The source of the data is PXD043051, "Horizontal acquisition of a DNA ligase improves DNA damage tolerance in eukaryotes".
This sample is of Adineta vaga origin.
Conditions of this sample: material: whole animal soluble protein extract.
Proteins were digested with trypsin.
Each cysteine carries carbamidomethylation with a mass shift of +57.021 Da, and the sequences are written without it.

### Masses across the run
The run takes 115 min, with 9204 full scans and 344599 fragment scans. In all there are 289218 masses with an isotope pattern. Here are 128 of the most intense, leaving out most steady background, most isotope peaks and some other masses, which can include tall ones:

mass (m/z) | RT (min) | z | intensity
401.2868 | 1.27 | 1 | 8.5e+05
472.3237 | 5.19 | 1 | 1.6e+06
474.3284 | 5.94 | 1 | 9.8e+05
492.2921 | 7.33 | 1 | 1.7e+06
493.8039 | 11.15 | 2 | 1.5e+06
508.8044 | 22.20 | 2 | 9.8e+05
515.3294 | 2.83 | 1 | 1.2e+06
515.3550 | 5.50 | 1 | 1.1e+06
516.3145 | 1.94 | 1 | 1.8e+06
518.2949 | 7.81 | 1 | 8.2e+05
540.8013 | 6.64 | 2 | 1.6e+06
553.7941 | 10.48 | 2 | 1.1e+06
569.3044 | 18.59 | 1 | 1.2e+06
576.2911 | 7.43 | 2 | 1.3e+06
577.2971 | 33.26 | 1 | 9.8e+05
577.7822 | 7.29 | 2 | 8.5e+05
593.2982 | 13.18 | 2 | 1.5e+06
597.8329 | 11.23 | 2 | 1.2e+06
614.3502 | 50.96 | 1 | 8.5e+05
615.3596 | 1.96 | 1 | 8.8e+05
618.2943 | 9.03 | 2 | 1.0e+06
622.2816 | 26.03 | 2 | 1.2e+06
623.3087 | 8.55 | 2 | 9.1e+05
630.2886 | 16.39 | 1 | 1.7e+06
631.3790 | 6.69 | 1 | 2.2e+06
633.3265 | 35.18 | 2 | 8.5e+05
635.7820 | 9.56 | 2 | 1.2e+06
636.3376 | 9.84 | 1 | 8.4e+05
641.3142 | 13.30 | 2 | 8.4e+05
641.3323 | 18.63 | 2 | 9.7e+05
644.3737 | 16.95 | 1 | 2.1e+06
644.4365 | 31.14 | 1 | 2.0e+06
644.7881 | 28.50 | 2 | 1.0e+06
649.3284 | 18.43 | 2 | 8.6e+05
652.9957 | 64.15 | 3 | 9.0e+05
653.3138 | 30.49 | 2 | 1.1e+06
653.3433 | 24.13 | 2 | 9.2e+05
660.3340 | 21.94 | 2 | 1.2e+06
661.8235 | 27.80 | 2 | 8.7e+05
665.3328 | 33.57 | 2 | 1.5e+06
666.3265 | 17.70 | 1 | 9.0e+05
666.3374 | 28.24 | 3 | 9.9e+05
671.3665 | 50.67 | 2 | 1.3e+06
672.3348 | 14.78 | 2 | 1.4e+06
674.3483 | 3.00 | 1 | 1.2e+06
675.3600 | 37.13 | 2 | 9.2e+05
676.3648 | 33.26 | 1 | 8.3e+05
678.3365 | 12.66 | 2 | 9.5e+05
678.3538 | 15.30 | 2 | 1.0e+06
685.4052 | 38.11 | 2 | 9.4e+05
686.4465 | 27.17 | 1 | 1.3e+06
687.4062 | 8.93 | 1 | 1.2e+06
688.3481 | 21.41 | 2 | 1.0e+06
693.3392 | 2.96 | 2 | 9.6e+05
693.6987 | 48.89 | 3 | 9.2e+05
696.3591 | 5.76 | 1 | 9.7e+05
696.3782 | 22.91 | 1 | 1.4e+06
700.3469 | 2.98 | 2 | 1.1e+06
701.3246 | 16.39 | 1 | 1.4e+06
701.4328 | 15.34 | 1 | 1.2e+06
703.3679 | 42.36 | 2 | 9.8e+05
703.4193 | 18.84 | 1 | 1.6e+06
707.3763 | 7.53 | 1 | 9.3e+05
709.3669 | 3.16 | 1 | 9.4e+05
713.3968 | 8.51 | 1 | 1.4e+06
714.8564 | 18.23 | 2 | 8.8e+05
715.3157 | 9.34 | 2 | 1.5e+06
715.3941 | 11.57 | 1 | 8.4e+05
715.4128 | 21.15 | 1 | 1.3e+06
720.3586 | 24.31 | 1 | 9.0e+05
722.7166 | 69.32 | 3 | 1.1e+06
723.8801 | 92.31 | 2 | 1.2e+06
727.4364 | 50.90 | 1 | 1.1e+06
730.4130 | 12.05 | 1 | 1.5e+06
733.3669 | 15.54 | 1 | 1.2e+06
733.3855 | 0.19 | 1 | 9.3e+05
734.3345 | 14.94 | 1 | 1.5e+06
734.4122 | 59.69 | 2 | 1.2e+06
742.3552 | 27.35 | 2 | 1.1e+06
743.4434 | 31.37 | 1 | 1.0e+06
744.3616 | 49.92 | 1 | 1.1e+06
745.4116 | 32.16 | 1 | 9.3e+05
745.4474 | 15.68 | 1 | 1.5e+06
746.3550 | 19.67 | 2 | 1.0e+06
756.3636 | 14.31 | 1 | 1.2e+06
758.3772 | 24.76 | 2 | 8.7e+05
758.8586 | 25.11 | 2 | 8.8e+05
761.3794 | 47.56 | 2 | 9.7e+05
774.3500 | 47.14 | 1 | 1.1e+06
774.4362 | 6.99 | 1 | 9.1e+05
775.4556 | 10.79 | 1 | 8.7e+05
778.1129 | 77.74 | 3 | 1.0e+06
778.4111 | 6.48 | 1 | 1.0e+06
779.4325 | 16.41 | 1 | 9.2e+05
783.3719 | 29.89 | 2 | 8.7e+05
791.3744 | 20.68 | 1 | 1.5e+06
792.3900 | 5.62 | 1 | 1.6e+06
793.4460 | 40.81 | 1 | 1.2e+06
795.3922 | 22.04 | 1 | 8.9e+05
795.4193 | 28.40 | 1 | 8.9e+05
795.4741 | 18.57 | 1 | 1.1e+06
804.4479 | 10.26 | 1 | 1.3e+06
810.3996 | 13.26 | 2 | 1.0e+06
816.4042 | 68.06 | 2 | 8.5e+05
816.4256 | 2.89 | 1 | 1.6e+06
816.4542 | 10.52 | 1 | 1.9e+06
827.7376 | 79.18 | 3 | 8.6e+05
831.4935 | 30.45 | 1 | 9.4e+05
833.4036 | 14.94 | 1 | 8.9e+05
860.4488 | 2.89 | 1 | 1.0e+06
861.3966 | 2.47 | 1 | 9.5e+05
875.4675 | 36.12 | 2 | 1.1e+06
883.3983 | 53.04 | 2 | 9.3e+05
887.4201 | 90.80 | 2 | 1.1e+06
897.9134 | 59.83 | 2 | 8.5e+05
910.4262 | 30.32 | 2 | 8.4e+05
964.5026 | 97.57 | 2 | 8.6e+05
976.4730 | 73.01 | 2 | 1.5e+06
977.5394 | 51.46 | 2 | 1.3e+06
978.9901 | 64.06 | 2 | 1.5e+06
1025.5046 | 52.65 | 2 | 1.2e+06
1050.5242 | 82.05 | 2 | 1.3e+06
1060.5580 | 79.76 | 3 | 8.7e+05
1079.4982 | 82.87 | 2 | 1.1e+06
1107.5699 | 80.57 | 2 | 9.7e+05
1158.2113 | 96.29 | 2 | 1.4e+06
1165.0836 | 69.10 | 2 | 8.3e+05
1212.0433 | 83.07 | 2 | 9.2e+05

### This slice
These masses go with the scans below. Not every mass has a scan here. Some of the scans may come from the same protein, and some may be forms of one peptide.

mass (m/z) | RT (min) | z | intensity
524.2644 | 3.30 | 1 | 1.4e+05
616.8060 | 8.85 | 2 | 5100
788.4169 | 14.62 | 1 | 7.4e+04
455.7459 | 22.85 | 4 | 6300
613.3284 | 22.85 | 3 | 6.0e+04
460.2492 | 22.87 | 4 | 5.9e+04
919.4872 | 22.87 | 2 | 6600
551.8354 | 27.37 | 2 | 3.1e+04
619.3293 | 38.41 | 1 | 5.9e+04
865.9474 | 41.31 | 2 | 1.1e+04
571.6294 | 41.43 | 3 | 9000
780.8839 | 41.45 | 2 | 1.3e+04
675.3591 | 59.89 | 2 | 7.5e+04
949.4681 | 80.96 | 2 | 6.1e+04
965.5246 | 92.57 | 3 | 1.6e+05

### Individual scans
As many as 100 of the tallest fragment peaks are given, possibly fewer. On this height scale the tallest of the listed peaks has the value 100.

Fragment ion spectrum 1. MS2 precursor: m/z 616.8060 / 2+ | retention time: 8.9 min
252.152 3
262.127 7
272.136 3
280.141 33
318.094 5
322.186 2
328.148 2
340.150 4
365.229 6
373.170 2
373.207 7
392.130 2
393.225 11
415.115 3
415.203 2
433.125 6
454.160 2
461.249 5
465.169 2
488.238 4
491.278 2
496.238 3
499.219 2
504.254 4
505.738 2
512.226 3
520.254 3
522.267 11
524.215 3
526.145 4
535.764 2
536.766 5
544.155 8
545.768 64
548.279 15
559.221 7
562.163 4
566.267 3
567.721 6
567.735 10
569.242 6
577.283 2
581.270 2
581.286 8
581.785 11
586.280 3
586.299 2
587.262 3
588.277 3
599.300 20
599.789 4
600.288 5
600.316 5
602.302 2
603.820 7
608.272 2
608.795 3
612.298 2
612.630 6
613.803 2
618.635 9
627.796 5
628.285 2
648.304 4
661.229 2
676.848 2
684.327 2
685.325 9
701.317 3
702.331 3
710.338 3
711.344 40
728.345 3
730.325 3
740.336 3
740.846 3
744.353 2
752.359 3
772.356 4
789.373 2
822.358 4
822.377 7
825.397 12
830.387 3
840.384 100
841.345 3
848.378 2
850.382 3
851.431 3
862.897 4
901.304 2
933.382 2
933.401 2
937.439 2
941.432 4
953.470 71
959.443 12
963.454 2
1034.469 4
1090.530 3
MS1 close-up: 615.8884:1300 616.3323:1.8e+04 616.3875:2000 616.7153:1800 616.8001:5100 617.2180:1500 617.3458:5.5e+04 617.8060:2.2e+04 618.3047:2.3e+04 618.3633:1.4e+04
Hits: {"AAHIEYSTANR": 0.99}
From: Elongation factor Tu, mitochondrial (JYZ213_LOCUS13366, A0A814D4R8, Adineta steineri)
Peaks accounted for:
y4	461.249
y5	548.279
y6	711.344
y7	840.384
y8	953.470
y9	1090.530
y9^2	545.768
y10^2	581.286
b3	280.141
b4	393.225
b5	522.267
b6	685.325
b7	772.356
y2-NH3	272.136
y7-H2O	822.377
y9-H2O^2	536.766
b3-H2O	262.127
b5-H2O	504.254
a4	365.229
int AHI	322.186
y10^2+i	581.785

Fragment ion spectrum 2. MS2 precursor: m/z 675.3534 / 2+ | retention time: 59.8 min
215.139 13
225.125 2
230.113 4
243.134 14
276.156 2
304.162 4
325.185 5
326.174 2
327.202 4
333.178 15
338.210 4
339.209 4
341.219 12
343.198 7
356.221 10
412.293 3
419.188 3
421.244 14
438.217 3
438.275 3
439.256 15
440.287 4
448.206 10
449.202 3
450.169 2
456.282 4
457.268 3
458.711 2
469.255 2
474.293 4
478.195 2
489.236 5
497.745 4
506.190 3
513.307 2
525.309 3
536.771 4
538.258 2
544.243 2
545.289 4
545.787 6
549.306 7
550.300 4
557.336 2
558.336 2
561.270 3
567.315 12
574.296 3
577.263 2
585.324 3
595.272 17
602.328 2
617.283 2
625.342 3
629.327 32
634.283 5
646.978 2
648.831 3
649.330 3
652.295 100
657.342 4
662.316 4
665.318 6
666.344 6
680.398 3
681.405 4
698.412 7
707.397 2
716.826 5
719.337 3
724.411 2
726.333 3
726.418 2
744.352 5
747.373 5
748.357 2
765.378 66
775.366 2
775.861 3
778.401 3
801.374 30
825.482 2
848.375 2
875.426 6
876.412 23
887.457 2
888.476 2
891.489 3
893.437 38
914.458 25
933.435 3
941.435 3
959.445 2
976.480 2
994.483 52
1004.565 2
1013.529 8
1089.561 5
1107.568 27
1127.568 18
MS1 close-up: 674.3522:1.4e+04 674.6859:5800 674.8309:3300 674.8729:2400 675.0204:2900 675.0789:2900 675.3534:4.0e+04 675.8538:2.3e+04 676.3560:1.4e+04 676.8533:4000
Hits: {"ELLTQIGFDGEK": 0.99}
From: a variant or close relative of Elongation factor Tu, mitochondrial (JYZ213_LOCUS13366, A0A814D4R8, Adineta steineri)
Peaks accounted for:
y2	276.156
y3	333.178
y4	448.206
y5	595.272
y6	652.295
y7	765.378
y8	893.437
y9	994.483
y9^2	497.745
y10	1107.568
b2	243.134
b3	356.221
b4	457.268
b5	585.324
b6	698.412
y5-H2O	577.263
y6-H2O	634.283
y7-H2O	747.373
y7-NH3	748.357
y8-H2O	875.426
y8-NH3	876.412
y8-H2O^2	438.217
y9-H2O	976.480
y9-NH3^2	489.236
y10-H2O	1089.561
y10-H2O^2	545.289
b2-H2O	225.125
b3-H2O	338.210
b4-H2O	439.256
b5-H2O	567.315
b6-H2O	680.398
a2	215.139
prec-H2O^2	666.344
int TQ	230.113
int LTQ-H2O	325.185
int LTQ	343.198
int LLTQ	456.282

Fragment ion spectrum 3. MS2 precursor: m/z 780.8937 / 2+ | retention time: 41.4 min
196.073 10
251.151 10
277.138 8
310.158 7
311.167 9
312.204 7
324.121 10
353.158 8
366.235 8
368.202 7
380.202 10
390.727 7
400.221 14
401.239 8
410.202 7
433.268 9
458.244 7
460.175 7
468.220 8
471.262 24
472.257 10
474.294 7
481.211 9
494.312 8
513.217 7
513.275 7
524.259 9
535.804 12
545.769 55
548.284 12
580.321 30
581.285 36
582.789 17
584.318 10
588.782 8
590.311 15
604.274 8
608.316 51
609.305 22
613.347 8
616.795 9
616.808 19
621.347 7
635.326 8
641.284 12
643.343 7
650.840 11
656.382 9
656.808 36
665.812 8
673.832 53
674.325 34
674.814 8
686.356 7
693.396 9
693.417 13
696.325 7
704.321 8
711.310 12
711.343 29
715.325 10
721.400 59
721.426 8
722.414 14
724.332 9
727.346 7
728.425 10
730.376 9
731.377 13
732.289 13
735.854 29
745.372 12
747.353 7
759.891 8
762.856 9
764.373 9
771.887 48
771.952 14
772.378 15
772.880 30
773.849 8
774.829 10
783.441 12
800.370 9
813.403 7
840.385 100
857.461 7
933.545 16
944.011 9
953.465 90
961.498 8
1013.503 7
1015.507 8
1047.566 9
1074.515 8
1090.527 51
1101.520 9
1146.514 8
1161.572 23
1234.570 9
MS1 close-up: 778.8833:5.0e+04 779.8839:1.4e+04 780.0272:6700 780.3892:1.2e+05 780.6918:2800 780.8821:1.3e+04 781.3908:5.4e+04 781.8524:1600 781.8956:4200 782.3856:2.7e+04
Relative to scan 1, the neutral mass is about 328.18 Da heavier. Shared peaks include scan 1's y5, y6, y7, y8, y9, y9^2 and y10^2. Moved by the same mass: that scan's b3 to 608.316 (b6 here), b4 to 721.400 (b7 here), b6 to 1013.503 (b9 here).
Hits: {"TINAAHIEYSTANR": 0.99}
From: Elongation factor Tu, mitochondrial (JYZ213_LOCUS13366, A0A814D4R8, Adineta steineri)
Peaks accounted for:
y5	548.284
y6	711.343
y7	840.385
y8	953.465
y9	1090.527
y9^2	545.769
y10	1161.572
y10^2	581.285
y11^2	616.808
y12^2	673.832
y13^2	730.376
b4	400.221
b5	471.262
b6	608.316
b7	721.400
b9	1013.503
b3-H2O	311.167
b6-H2O	590.311
a6	580.321
prec-H2O^2	771.887
prec-NH3^2	772.378
int HI	251.151

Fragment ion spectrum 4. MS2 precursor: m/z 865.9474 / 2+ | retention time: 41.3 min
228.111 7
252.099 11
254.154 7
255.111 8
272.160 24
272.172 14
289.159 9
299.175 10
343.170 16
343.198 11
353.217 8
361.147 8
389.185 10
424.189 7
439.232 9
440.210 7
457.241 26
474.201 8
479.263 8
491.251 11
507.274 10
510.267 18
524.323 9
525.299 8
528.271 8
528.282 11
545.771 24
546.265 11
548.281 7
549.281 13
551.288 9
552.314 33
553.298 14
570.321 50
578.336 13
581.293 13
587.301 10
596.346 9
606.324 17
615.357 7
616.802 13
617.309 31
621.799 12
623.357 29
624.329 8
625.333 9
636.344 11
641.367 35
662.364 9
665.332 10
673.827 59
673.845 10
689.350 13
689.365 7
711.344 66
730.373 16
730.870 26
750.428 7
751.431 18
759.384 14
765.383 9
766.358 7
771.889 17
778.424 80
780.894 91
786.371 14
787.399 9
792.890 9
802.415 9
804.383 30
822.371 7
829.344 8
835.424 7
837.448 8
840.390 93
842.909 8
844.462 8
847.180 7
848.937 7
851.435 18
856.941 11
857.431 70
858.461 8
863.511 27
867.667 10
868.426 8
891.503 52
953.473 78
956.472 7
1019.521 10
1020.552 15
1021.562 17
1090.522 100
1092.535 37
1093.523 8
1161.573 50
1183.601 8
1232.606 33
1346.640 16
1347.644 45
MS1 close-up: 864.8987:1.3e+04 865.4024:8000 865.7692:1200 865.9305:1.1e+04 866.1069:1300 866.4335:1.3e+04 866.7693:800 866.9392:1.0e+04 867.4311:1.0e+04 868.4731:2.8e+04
Against scan 3, the neutral mass is about 170.11 Da heavier. The peaks in common include that scan's y8, y9, y9^2, y10, y10^2, y11^2, y12^2 and y13^2. Moved by the same mass: scan 3's b4 to 570.321 (b6 here), b5 to 641.367 (b7 here), b6 to 778.424 (b8 here), b7 to 891.503 (b9 here), b9 to 1183.601 (b11 here).
Hits: {"GITINAAHIEYSTANR": 0.99}
From: Elongation factor Tu, mitochondrial (JYZ213_LOCUS13366, A0A814D4R8, Adineta steineri)
Peaks accounted for:
y2	289.159
y5	548.281
y6	711.344
y7	840.390
y8	953.473
y9	1090.522
y9^2	545.771
y10	1161.573
y10^2	581.293
y11	1232.606
y11^2	616.802
y12	1346.640
y12^2	673.827
y13^2	730.373
y14^2	780.894
y15^2	837.448
b3	272.160
b6	570.321
b7	641.367
b8	778.424
b9	891.503
b10	1020.552
b11	1183.601
y3-NH3	343.170
y7-H2O	822.371
y14-H2O^2	771.889
b3-H2O	254.154
b6-H2O	552.314
b6-NH3	553.298
b7-H2O	623.357
b7-NH3	624.329
a8	750.428
a9	863.511
prec-H2O^2	856.941
prec-NH3^2	857.431
int INA	299.175
y13^2+i	730.870
b10+i	1021.562

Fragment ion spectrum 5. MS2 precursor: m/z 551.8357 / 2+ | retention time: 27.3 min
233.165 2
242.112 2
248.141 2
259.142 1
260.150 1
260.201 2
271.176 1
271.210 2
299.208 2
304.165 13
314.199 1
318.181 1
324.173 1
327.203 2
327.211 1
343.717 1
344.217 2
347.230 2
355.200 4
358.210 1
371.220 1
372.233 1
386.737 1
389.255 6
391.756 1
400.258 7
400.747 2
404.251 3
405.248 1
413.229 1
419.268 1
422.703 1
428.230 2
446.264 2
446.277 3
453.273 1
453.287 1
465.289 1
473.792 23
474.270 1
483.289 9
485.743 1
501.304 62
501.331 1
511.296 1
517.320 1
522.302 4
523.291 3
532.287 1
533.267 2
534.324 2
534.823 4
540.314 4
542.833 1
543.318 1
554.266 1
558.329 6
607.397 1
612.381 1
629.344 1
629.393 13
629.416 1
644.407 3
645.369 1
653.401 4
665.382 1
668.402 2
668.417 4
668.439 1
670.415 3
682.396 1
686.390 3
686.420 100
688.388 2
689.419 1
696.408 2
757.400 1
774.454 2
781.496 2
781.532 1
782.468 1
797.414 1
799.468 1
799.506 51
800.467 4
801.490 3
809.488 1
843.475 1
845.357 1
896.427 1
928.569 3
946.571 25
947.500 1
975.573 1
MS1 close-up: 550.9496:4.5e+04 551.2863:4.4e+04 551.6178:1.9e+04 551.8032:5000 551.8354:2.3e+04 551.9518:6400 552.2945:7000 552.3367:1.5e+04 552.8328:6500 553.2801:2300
Hits: {"GVFIGKPGSLK": 0.99}
From: a variant or close relative of Elongation factor Tu, mitochondrial (JYZ213_LOCUS13366, A0A814D4R8, Adineta steineri)
Peaks accounted for:
y2	260.201
y3	347.230
y4	404.251
y5	501.304
y6	629.393
y7	686.420
y7^2	343.717
y8	799.506
y8^2	400.258
y9	946.571
y9^2	473.792
b3	304.165
b5	474.270
b9	843.475
y5-H2O	483.289
y6-NH3	612.381
y7-H2O	668.402
y8-H2O	781.496
y8-NH3	782.468
y9-H2O	928.569
b7-NH3	682.396
b9-H2O^2	413.229
a5	446.277
prec-H2O^2	542.833
prec-NH3^2	543.318
int PGS	242.112
int IGK	299.208
int FIG	318.181
int PGSL	355.200

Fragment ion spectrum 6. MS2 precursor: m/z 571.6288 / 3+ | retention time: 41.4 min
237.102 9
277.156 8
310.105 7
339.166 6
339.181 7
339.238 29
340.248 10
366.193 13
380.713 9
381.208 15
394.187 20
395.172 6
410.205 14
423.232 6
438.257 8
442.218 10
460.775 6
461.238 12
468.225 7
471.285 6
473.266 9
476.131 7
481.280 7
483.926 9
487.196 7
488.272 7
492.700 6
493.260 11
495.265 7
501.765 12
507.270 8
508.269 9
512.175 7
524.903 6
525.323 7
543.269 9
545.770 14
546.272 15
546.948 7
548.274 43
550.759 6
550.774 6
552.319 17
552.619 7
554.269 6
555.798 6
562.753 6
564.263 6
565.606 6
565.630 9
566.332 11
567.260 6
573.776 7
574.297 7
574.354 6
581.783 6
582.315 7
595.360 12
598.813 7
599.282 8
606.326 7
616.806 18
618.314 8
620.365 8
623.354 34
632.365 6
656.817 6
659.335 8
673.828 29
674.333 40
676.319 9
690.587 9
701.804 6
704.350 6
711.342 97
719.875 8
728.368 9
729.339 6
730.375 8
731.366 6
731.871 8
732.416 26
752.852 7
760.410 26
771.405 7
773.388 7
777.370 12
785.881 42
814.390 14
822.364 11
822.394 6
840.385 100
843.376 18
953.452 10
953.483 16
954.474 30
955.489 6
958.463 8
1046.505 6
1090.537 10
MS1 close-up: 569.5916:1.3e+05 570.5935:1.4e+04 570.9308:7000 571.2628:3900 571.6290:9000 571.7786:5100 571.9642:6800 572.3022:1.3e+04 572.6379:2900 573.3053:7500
Compared with scan 4, the neutral mass is about 18.02 Da lighter. Recurring here: that scan's y6, y7, y8, y9, y9^2, y11^2, y12^2 and y13^2. Moved by the same mass: scan 4's b6 to 552.319, b7 to 623.354, b8 to 760.410.
Hits: {"GIT[Dehydrated]INAAHIEYSTANR": 0.85}
From: Elongation factor Tu, mitochondrial (JYZ213_LOCUS13366, A0A814D4R8, Adineta steineri)
Peaks accounted for:
y4	461.238
y5	548.274
y6	711.342
y7	840.385
y8	953.483
y9	1090.537
y9^2	545.770
y11^2	616.806
y12^2	673.828
y13^2	730.375
b5	481.280
b6	552.319
b7	623.354
b8	760.410
b8^2	380.713
b10^2	501.765
y7-H2O	822.364
y8-H2O^2	468.225
b7-NH3	606.326
b10-NH3^2	493.260
b11-H2O^2	574.297
b12-NH3^2	618.314
b14-NH3^2	704.350
a7	595.360
a8	732.416
prec-H2O^3	565.630
int NAAH	394.187
y9^2+i	546.272
y12^2+i	674.333

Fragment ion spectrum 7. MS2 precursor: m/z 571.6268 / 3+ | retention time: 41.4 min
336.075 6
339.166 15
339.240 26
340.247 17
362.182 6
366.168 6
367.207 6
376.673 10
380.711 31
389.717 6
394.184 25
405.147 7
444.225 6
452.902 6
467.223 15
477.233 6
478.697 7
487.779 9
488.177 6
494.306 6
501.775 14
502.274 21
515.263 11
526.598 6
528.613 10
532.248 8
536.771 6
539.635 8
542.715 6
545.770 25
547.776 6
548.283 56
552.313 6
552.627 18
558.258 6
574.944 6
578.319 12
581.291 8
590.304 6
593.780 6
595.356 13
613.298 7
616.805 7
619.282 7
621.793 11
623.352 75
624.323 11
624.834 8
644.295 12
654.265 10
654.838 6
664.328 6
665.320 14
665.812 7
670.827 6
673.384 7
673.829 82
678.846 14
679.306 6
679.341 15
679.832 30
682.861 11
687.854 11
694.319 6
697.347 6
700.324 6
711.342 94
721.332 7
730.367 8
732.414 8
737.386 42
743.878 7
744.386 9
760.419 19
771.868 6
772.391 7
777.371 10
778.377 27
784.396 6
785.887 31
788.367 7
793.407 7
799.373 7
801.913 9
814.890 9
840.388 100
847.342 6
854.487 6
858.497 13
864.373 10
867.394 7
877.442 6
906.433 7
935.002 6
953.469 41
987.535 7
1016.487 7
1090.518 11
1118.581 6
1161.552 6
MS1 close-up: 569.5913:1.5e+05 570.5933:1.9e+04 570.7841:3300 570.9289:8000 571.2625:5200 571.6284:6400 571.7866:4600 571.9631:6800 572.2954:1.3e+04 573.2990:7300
Same precursor as scan 6 and at about the same time. Shared peaks include scan 6's y6, y7, y8, y9, y9^2, y11^2, y12^2 and y13^2.
Hits: {"GIT[Dehydrated]INAAHIEYSTANR": 0.85}
From: Elongation factor Tu, mitochondrial (JYZ213_LOCUS13366, A0A814D4R8, Adineta steineri)
Peaks accounted for:
y5	548.283
y6	711.342
y7	840.388
y8	953.469
y8^2	477.233
y9	1090.518
y9^2	545.770
y10	1161.552
y10^2	581.291
y11^2	616.805
y12^2	673.829
y13^2	730.367
y15^3	552.627
b6	552.313
b7	623.352
b8	760.419
b8^2	380.711
b10^2	501.775
y4-NH3	444.225
y6-NH3	694.319
y9-H2O^2	536.771
y12-NH3^2	665.320
a7	595.356
a8	732.414
int NAAH	394.184

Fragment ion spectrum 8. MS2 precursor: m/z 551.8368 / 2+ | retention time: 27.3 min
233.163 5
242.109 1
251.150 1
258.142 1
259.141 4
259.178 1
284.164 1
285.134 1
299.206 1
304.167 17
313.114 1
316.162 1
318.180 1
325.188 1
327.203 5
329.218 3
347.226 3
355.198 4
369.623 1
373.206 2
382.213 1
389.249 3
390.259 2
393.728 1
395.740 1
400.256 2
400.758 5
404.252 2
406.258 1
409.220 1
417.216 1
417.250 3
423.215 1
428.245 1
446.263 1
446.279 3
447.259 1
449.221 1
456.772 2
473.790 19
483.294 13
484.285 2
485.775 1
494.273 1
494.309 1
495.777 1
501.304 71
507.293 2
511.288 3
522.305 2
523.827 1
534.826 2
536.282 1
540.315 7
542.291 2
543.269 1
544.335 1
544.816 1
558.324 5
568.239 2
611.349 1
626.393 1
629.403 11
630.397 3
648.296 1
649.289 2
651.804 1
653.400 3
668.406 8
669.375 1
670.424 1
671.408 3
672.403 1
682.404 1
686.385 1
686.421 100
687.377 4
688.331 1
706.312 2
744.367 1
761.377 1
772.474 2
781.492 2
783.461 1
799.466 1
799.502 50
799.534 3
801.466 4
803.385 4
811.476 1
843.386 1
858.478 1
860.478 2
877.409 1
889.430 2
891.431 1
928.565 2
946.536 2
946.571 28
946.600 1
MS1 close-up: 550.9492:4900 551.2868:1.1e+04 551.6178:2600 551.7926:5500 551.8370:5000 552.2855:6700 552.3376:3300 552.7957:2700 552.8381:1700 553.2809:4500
Same precursor as scan 5 and at about the same time. The peaks in common include scan 5's y4, y5, y6, y7, y8, y8^2, y9 and y9^2.
Hits: {"GVFIGKPGSLK": 0.99}
From: a variant or close relative of Elongation factor Tu, mitochondrial (JYZ213_LOCUS13366, A0A814D4R8, Adineta steineri)
Peaks accounted for:
y3	347.226
y4	404.252
y5	501.304
y6	629.403
y7	686.421
y8	799.502
y8^2	400.256
y9	946.571
y9^2	473.790
b3	304.167
b4	417.250
y3-H2O	329.218
y5-H2O	483.294
y5-NH3	484.285
y7-H2O	668.406
y8-H2O	781.492
y9-H2O	928.565
b7-NH3	682.404
int IGK	299.206
int FIG	318.180
int PGSL	355.198
int FIGK	446.279

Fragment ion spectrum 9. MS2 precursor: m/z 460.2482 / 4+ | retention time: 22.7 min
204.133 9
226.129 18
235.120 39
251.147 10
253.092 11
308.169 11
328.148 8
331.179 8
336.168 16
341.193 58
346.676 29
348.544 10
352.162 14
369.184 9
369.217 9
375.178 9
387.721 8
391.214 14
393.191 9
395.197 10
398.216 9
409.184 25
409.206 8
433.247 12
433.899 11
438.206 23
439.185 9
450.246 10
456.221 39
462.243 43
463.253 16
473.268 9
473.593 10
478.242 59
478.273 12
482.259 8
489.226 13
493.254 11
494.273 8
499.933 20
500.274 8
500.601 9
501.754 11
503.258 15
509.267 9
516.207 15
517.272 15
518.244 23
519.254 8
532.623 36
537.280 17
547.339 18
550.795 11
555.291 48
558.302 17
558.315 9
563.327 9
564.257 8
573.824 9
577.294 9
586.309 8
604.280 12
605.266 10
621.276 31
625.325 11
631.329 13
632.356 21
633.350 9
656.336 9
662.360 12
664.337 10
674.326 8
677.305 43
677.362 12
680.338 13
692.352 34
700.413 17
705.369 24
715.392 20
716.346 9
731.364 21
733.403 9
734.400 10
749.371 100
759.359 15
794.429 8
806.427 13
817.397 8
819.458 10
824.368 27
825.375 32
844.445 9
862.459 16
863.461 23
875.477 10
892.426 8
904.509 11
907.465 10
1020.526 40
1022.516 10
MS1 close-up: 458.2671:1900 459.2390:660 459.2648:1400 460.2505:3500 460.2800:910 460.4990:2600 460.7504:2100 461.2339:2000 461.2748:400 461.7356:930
Hits: {"DKPHINIGTIGHVDHGK": 0.99}
From: Elongation factor Tu, mitochondrial (JYZ213_LOCUS13366, A0A814D4R8, Adineta steineri)
Peaks accounted for:
y2	204.133
y3	341.193
y4	456.221
y5	555.291
y6	692.352
y6^2	346.676
y7	749.371
y8	862.459
y9^2	482.259
y10	1020.526
b4	478.242
b6	705.369
b8	875.477
b11^2	573.824
b14^3	499.933
y4-H2O	438.206
y5-H2O	537.280
y7-H2O	731.364
y8-H2O	844.445
y11-H2O^2	558.302
b12-H2O^2	633.350
a4	450.246
int HVD	352.162
int GHVD	409.184
int PHINIG	632.356

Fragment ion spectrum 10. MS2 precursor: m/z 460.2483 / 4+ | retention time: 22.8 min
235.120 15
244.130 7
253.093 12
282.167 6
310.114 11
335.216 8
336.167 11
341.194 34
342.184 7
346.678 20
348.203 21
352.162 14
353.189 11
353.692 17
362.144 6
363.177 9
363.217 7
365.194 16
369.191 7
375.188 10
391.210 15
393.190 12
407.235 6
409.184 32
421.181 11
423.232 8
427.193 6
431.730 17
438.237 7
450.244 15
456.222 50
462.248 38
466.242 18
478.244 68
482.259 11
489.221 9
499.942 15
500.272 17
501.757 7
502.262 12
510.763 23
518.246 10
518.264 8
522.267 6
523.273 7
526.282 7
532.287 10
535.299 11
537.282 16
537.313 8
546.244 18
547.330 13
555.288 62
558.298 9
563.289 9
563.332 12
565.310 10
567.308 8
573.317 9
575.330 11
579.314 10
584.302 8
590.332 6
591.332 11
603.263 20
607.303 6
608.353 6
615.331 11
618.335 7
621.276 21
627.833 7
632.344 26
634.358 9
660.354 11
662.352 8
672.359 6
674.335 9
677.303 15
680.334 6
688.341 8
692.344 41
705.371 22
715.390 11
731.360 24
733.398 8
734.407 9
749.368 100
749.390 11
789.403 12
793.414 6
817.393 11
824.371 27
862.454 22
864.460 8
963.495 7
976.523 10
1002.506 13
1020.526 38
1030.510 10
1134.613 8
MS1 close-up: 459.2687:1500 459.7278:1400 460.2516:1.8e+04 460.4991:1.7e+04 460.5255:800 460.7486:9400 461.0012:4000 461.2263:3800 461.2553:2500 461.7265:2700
The same precursor as scan 9 and at about the same time. Recurring here: scan 9's y4, y5, y6, y6^2, y7, y8, y9^2 and y10.
Hits: {"DKPHINIGTIGHVDHGK": 0.99}
From: Elongation factor Tu, mitochondrial (JYZ213_LOCUS13366, A0A814D4R8, Adineta steineri)
Peaks accounted for:
y3	341.194
y4	456.222
y5	555.288
y6	692.344
y6^2	346.678
y7	749.368
y7^2	375.188
y8	862.454
y8^2	431.730
y9	963.495
y9^2	482.259
y10	1020.526
y10^2	510.763
y11^2	567.308
y14^3	499.942
y15^3	532.287
b2	244.130
b4	478.244
b5	591.332
b6	705.371
b6^2	353.189
b8^2	438.237
b9	976.523
b14^2	749.390
y5-H2O	537.282
y6-H2O	674.335
y7-H2O	731.360
y10-H2O	1002.506
y10-H2O^2	501.757
y11-H2O^2	558.298
y12-H2O^2	615.331
y13-NH3^2	672.359
y15-NH3^2	789.403
b5-H2O	573.317
b6-NH3	688.341
b11-NH3^2	565.310
a4	450.244
a5	563.332
int PH	235.120
int DH	253.093
int DHG	310.114
int PHI	348.203
int HVD	352.162
int KPH	363.217
int HIN	365.194
int GHVD	409.184
int PHIN	462.248
int HVDH	489.221
int PHINI	575.330
y14^3+i	500.272

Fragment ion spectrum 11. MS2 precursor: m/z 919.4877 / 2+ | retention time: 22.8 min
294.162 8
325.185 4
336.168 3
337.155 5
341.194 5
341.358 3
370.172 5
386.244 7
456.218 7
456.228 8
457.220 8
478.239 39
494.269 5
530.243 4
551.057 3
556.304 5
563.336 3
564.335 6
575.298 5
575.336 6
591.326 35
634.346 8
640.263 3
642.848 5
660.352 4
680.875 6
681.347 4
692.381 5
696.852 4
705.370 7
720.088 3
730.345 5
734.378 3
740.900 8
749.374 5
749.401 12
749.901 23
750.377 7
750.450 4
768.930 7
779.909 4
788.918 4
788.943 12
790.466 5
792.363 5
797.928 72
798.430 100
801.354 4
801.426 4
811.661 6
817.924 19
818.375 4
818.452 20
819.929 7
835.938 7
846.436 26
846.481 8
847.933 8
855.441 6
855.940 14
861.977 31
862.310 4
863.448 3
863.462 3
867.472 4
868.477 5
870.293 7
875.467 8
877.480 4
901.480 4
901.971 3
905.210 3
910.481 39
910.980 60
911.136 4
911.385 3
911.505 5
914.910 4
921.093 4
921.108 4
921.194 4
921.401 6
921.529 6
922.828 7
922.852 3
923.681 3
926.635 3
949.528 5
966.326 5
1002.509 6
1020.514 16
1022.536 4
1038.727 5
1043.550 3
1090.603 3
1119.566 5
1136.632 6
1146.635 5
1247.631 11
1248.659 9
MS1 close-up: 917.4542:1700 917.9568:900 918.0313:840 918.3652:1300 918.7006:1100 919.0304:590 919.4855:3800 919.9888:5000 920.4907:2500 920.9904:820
The same neutral mass as scan 9, in a different charge state and at about the same time. Shared peaks include that scan's b4, b6, b8, y3, y4, y7 and y10.
Hits: {"DKPHINIGTIGHVDHGK": 0.99}
From: Elongation factor Tu, mitochondrial (JYZ213_LOCUS13366, A0A814D4R8, Adineta steineri)
Peaks accounted for:
y3	341.194
y4	456.218
y7	749.374
y10	1020.514
y12	1247.631
y13^2	680.875
y15^2	797.928
y16^2	861.977
b4	478.239
b5	591.326
b6	705.370
b7	818.452
b8	875.467
b11	1146.635
b14^2	749.401
b15^2	817.924
b16^2	846.436
y10-H2O	1002.509
y14-NH3^2	740.900
y15-H2O^2	788.918
b7-NH3	801.426
prec-H2O^2	910.481
prec-NH3^2	910.980
y15^2+i	798.430

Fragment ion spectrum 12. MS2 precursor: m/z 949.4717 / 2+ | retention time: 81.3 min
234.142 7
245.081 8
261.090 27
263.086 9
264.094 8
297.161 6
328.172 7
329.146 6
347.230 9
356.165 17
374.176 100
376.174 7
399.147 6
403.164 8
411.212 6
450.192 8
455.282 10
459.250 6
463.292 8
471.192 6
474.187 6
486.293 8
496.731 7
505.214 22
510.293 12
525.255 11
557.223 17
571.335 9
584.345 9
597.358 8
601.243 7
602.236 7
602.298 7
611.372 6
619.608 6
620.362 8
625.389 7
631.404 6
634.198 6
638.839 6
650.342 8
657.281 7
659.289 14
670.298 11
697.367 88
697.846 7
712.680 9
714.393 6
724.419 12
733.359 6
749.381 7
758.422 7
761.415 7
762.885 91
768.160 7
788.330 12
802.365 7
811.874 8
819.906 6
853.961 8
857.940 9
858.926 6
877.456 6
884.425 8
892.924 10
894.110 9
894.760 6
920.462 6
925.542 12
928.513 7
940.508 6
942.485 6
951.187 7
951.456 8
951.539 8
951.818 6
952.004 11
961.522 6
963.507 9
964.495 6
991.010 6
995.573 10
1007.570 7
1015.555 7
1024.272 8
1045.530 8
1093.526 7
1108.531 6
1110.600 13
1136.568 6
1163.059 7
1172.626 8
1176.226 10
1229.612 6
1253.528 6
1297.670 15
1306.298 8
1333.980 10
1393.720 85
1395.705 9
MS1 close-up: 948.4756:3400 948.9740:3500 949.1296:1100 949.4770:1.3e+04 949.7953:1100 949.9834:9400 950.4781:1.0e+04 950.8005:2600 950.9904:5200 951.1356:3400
Hits: {"EMIMPGEDASLTLYLSK": 0.99}
From: a variant or close relative of Elongation factor Tu, mitochondrial (JYZ213_LOCUS13366, A0A814D4R8, Adineta steineri)
Peaks accounted for:
y2	234.142
y3	347.230
y4	510.293
y6	724.419
y9	995.573
y10	1110.600
y13	1393.720
y13^2	697.367
y14^2	762.885
b2	261.090
b3	374.176
b4	505.214
b6	659.289
b7	788.330
b3-H2O	356.165
int MIM	376.174
int PGEDAS	557.223

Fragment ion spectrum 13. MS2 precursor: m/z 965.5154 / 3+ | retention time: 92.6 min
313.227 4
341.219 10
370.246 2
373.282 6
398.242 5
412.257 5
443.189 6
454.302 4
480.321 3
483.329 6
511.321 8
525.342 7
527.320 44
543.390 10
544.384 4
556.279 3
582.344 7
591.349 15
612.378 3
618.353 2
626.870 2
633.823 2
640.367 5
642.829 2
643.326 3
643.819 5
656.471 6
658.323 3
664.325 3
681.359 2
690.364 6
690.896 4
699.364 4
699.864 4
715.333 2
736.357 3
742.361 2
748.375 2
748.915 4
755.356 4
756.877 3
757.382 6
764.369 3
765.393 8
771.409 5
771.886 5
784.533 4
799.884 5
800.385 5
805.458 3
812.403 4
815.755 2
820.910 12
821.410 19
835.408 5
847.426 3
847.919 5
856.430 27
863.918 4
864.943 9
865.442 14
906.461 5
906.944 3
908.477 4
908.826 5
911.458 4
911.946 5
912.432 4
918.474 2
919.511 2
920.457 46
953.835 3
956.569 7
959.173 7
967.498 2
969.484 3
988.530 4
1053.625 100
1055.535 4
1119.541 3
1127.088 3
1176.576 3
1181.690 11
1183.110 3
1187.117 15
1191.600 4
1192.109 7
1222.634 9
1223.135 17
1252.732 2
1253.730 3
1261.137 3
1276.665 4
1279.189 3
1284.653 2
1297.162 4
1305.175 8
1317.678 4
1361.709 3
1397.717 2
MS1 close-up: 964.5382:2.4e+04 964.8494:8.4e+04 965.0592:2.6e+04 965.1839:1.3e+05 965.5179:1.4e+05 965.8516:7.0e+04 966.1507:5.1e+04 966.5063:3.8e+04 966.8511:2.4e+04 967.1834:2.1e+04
Hits: {"GIIGGLEM[Oxidation]FHQTVDQAQPGDQLGILLK": 0.95}
From: a variant or close relative of Elongation factor Tu, mitochondrial (JYZ213_LOCUS13366, A0A814D4R8, Adineta steineri)
Peaks accounted for:
y3	373.282
y5	543.390
y6	656.471
y7	784.533
y9	956.569
y10	1053.625
y10^2	527.320
y11	1181.690
y11^2	591.349
y12	1252.732
y12^2	626.870
y13^2	690.896
b4	341.219
b5	398.242
b6	511.321
b7	640.367
b22^2	1176.576
y11-H2O^2	582.344
y12-NH3^2	618.353
y24-H2O^2	1297.162
b17-H2O^2	912.432
a5	370.246
a6	483.329
int QLGI	412.257
int DQAQ	443.189
y12+i	1253.730

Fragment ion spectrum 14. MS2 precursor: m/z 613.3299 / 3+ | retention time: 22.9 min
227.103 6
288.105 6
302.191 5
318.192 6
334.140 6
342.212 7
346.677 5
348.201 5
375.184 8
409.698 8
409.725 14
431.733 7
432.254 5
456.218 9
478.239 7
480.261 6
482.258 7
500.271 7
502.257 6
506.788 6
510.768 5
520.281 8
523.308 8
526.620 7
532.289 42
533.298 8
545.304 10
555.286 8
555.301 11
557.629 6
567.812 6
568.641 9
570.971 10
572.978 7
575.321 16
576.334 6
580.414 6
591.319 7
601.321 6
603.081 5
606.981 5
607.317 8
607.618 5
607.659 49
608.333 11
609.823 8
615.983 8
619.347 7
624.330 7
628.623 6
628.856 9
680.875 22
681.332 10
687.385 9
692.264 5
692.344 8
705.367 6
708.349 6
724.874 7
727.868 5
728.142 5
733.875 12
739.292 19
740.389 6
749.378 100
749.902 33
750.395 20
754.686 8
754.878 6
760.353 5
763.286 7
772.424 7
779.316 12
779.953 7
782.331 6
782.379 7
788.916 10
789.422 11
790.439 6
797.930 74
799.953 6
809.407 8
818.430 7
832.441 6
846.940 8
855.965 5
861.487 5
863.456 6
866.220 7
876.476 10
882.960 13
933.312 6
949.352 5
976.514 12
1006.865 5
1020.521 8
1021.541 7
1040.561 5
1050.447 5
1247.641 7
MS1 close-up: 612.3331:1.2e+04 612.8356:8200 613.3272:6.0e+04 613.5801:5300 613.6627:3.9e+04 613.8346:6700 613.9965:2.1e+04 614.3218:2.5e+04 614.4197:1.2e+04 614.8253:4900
Same neutral mass as scan 10, at another charge and at about the same time. The peaks in common include scan 10's y6^2, y7, y7^2, y8^2, y9^2, y10, y10^2 and y15^3.
Hits: {"DKPHINIGTIGHVDHGK": 0.99}
From: Elongation factor Tu, mitochondrial (JYZ213_LOCUS13366, A0A814D4R8, Adineta steineri)
Peaks accounted for:
y4	456.218
y5	555.286
y6	692.344
y6^2	346.677
y7	749.378
y7^2	375.184
y8^2	431.733
y9^2	482.258
y10	1020.521
y10^2	510.768
y12	1247.641
y12^2	624.330
y13^2	680.875
y15^2	797.930
y15^3	532.289
b4	478.239
b5	591.319
b6	705.367
b7^2	409.725
b9	976.514
b10^2	545.304
y10-NH3^2	502.257
y15-H2O^2	788.916
y15-NH3^2	789.422
b2-NH3	227.103
b14-H2O^2	740.389
b15-NH3^2	809.407
prec-H2O^3	607.317
prec-NH3^3	607.659
int PHI	348.201

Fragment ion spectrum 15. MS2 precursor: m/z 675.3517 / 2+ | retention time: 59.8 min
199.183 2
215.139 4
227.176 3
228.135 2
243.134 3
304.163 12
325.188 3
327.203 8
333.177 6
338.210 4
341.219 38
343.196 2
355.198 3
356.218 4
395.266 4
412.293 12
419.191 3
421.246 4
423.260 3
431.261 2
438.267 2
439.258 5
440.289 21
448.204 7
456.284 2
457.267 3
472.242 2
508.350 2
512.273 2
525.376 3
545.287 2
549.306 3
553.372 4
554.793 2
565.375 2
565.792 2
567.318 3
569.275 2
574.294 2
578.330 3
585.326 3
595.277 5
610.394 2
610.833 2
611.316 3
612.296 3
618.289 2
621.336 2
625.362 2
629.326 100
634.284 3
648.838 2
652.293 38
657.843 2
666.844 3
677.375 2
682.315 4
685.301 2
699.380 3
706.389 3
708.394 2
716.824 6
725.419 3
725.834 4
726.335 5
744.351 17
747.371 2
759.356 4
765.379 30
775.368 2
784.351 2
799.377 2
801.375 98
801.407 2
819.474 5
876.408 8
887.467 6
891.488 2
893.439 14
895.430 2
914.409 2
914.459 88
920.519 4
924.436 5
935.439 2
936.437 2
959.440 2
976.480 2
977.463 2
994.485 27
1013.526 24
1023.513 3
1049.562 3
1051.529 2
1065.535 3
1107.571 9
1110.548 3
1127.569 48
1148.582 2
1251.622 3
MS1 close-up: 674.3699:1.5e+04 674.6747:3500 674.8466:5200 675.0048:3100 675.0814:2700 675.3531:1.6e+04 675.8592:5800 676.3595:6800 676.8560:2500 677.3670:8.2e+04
The same precursor as scan 2 and at about the same time. The peaks in common include scan 2's y3, y4, y5, y6, y7, y8, y9 and y10.
Hits: {"ELLTQIGFDGEK": 0.99}
From: a variant or close relative of Elongation factor Tu, mitochondrial (JYZ213_LOCUS13366, A0A814D4R8, Adineta steineri)
Peaks accounted for:
y3	333.177
y4	448.204
y5	595.277
y6	652.293
y7	765.379
y8	893.439
y9	994.485
y10	1107.571
y11^2	610.833
b2	243.134
b3	356.218
b4	457.267
b5	585.326
y6-H2O	634.284
y7-H2O	747.371
y8-NH3	876.408
y9-H2O	976.480
y9-NH3	977.463
y10-H2O^2	545.287
b3-H2O	338.210
b4-H2O	439.258
b5-H2O	567.318
a2	215.139
prec-NH3^2	666.844
int LTQ-H2O	325.188
int LTQ	343.196
int LLTQ	456.284

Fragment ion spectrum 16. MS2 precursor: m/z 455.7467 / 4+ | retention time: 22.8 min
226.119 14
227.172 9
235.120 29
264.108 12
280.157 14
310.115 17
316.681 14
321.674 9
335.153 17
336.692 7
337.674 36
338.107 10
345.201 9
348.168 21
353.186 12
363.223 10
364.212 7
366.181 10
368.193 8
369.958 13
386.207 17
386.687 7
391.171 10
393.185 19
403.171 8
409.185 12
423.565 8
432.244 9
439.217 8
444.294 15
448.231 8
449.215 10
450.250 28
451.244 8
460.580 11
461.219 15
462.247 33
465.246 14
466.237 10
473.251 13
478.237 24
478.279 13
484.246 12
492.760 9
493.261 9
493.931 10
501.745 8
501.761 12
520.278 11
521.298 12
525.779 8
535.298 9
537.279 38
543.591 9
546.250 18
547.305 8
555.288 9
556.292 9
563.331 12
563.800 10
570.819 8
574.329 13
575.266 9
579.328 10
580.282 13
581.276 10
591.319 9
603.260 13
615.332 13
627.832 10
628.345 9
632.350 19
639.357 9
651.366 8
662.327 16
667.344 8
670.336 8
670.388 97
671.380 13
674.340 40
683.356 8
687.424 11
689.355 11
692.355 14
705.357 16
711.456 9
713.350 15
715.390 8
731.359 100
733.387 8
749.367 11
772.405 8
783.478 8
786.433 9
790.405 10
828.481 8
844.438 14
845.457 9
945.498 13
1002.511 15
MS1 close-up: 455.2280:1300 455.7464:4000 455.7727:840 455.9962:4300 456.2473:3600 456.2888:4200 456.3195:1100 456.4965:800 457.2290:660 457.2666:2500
Hits: unassigned

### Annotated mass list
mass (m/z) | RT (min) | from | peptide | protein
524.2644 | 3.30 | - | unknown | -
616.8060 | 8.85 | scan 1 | AAHIEYSTANR | Elongation factor Tu, mitochondrial (A0A814D4R8)
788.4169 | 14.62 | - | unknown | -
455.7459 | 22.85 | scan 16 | unknown | -
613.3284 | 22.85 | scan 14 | DKPHINIGTIGHVDHGK | Elongation factor Tu, mitochondrial (A0A814D4R8)
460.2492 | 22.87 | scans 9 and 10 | DKPHINIGTIGHVDHGK | Elongation factor Tu, mitochondrial (A0A814D4R8)
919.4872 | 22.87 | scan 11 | DKPHINIGTIGHVDHGK | Elongation factor Tu, mitochondrial (A0A814D4R8)
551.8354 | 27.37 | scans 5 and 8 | GVFIGKPGSLK | a variant or close relative of Elongation factor Tu, mitochondrial (A0A814D4R8)
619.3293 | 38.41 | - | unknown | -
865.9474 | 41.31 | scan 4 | GITINAAHIEYSTANR | Elongation factor Tu, mitochondrial (A0A814D4R8)
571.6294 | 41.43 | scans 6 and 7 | GIT[Dehydrated]INAAHIEYSTANR | Elongation factor Tu, mitochondrial (A0A814D4R8)
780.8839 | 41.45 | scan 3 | TINAAHIEYSTANR | Elongation factor Tu, mitochondrial (A0A814D4R8)
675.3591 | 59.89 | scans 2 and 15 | ELLTQIGFDGEK | a variant or close relative of Elongation factor Tu, mitochondrial (A0A814D4R8)
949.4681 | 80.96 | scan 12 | EMIMPGEDASLTLYLSK | a variant or close relative of Elongation factor Tu, mitochondrial (A0A814D4R8)
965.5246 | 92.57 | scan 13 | GIIGGLEM[Oxidation]FHQTVDQAQPGDQLGILLK | a variant or close relative of Elongation factor Tu, mitochondrial (A0A814D4R8)

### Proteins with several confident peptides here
- Scans 1, 2, 3, 4, 5, 6, 7, 8, 9, 10, 11, 12, 13, 14 and 15: 8 peptides of Elongation factor Tu, mitochondrial (JYZ213_LOCUS13366, A0A814D4R8, Adineta steineri) or of its close relatives.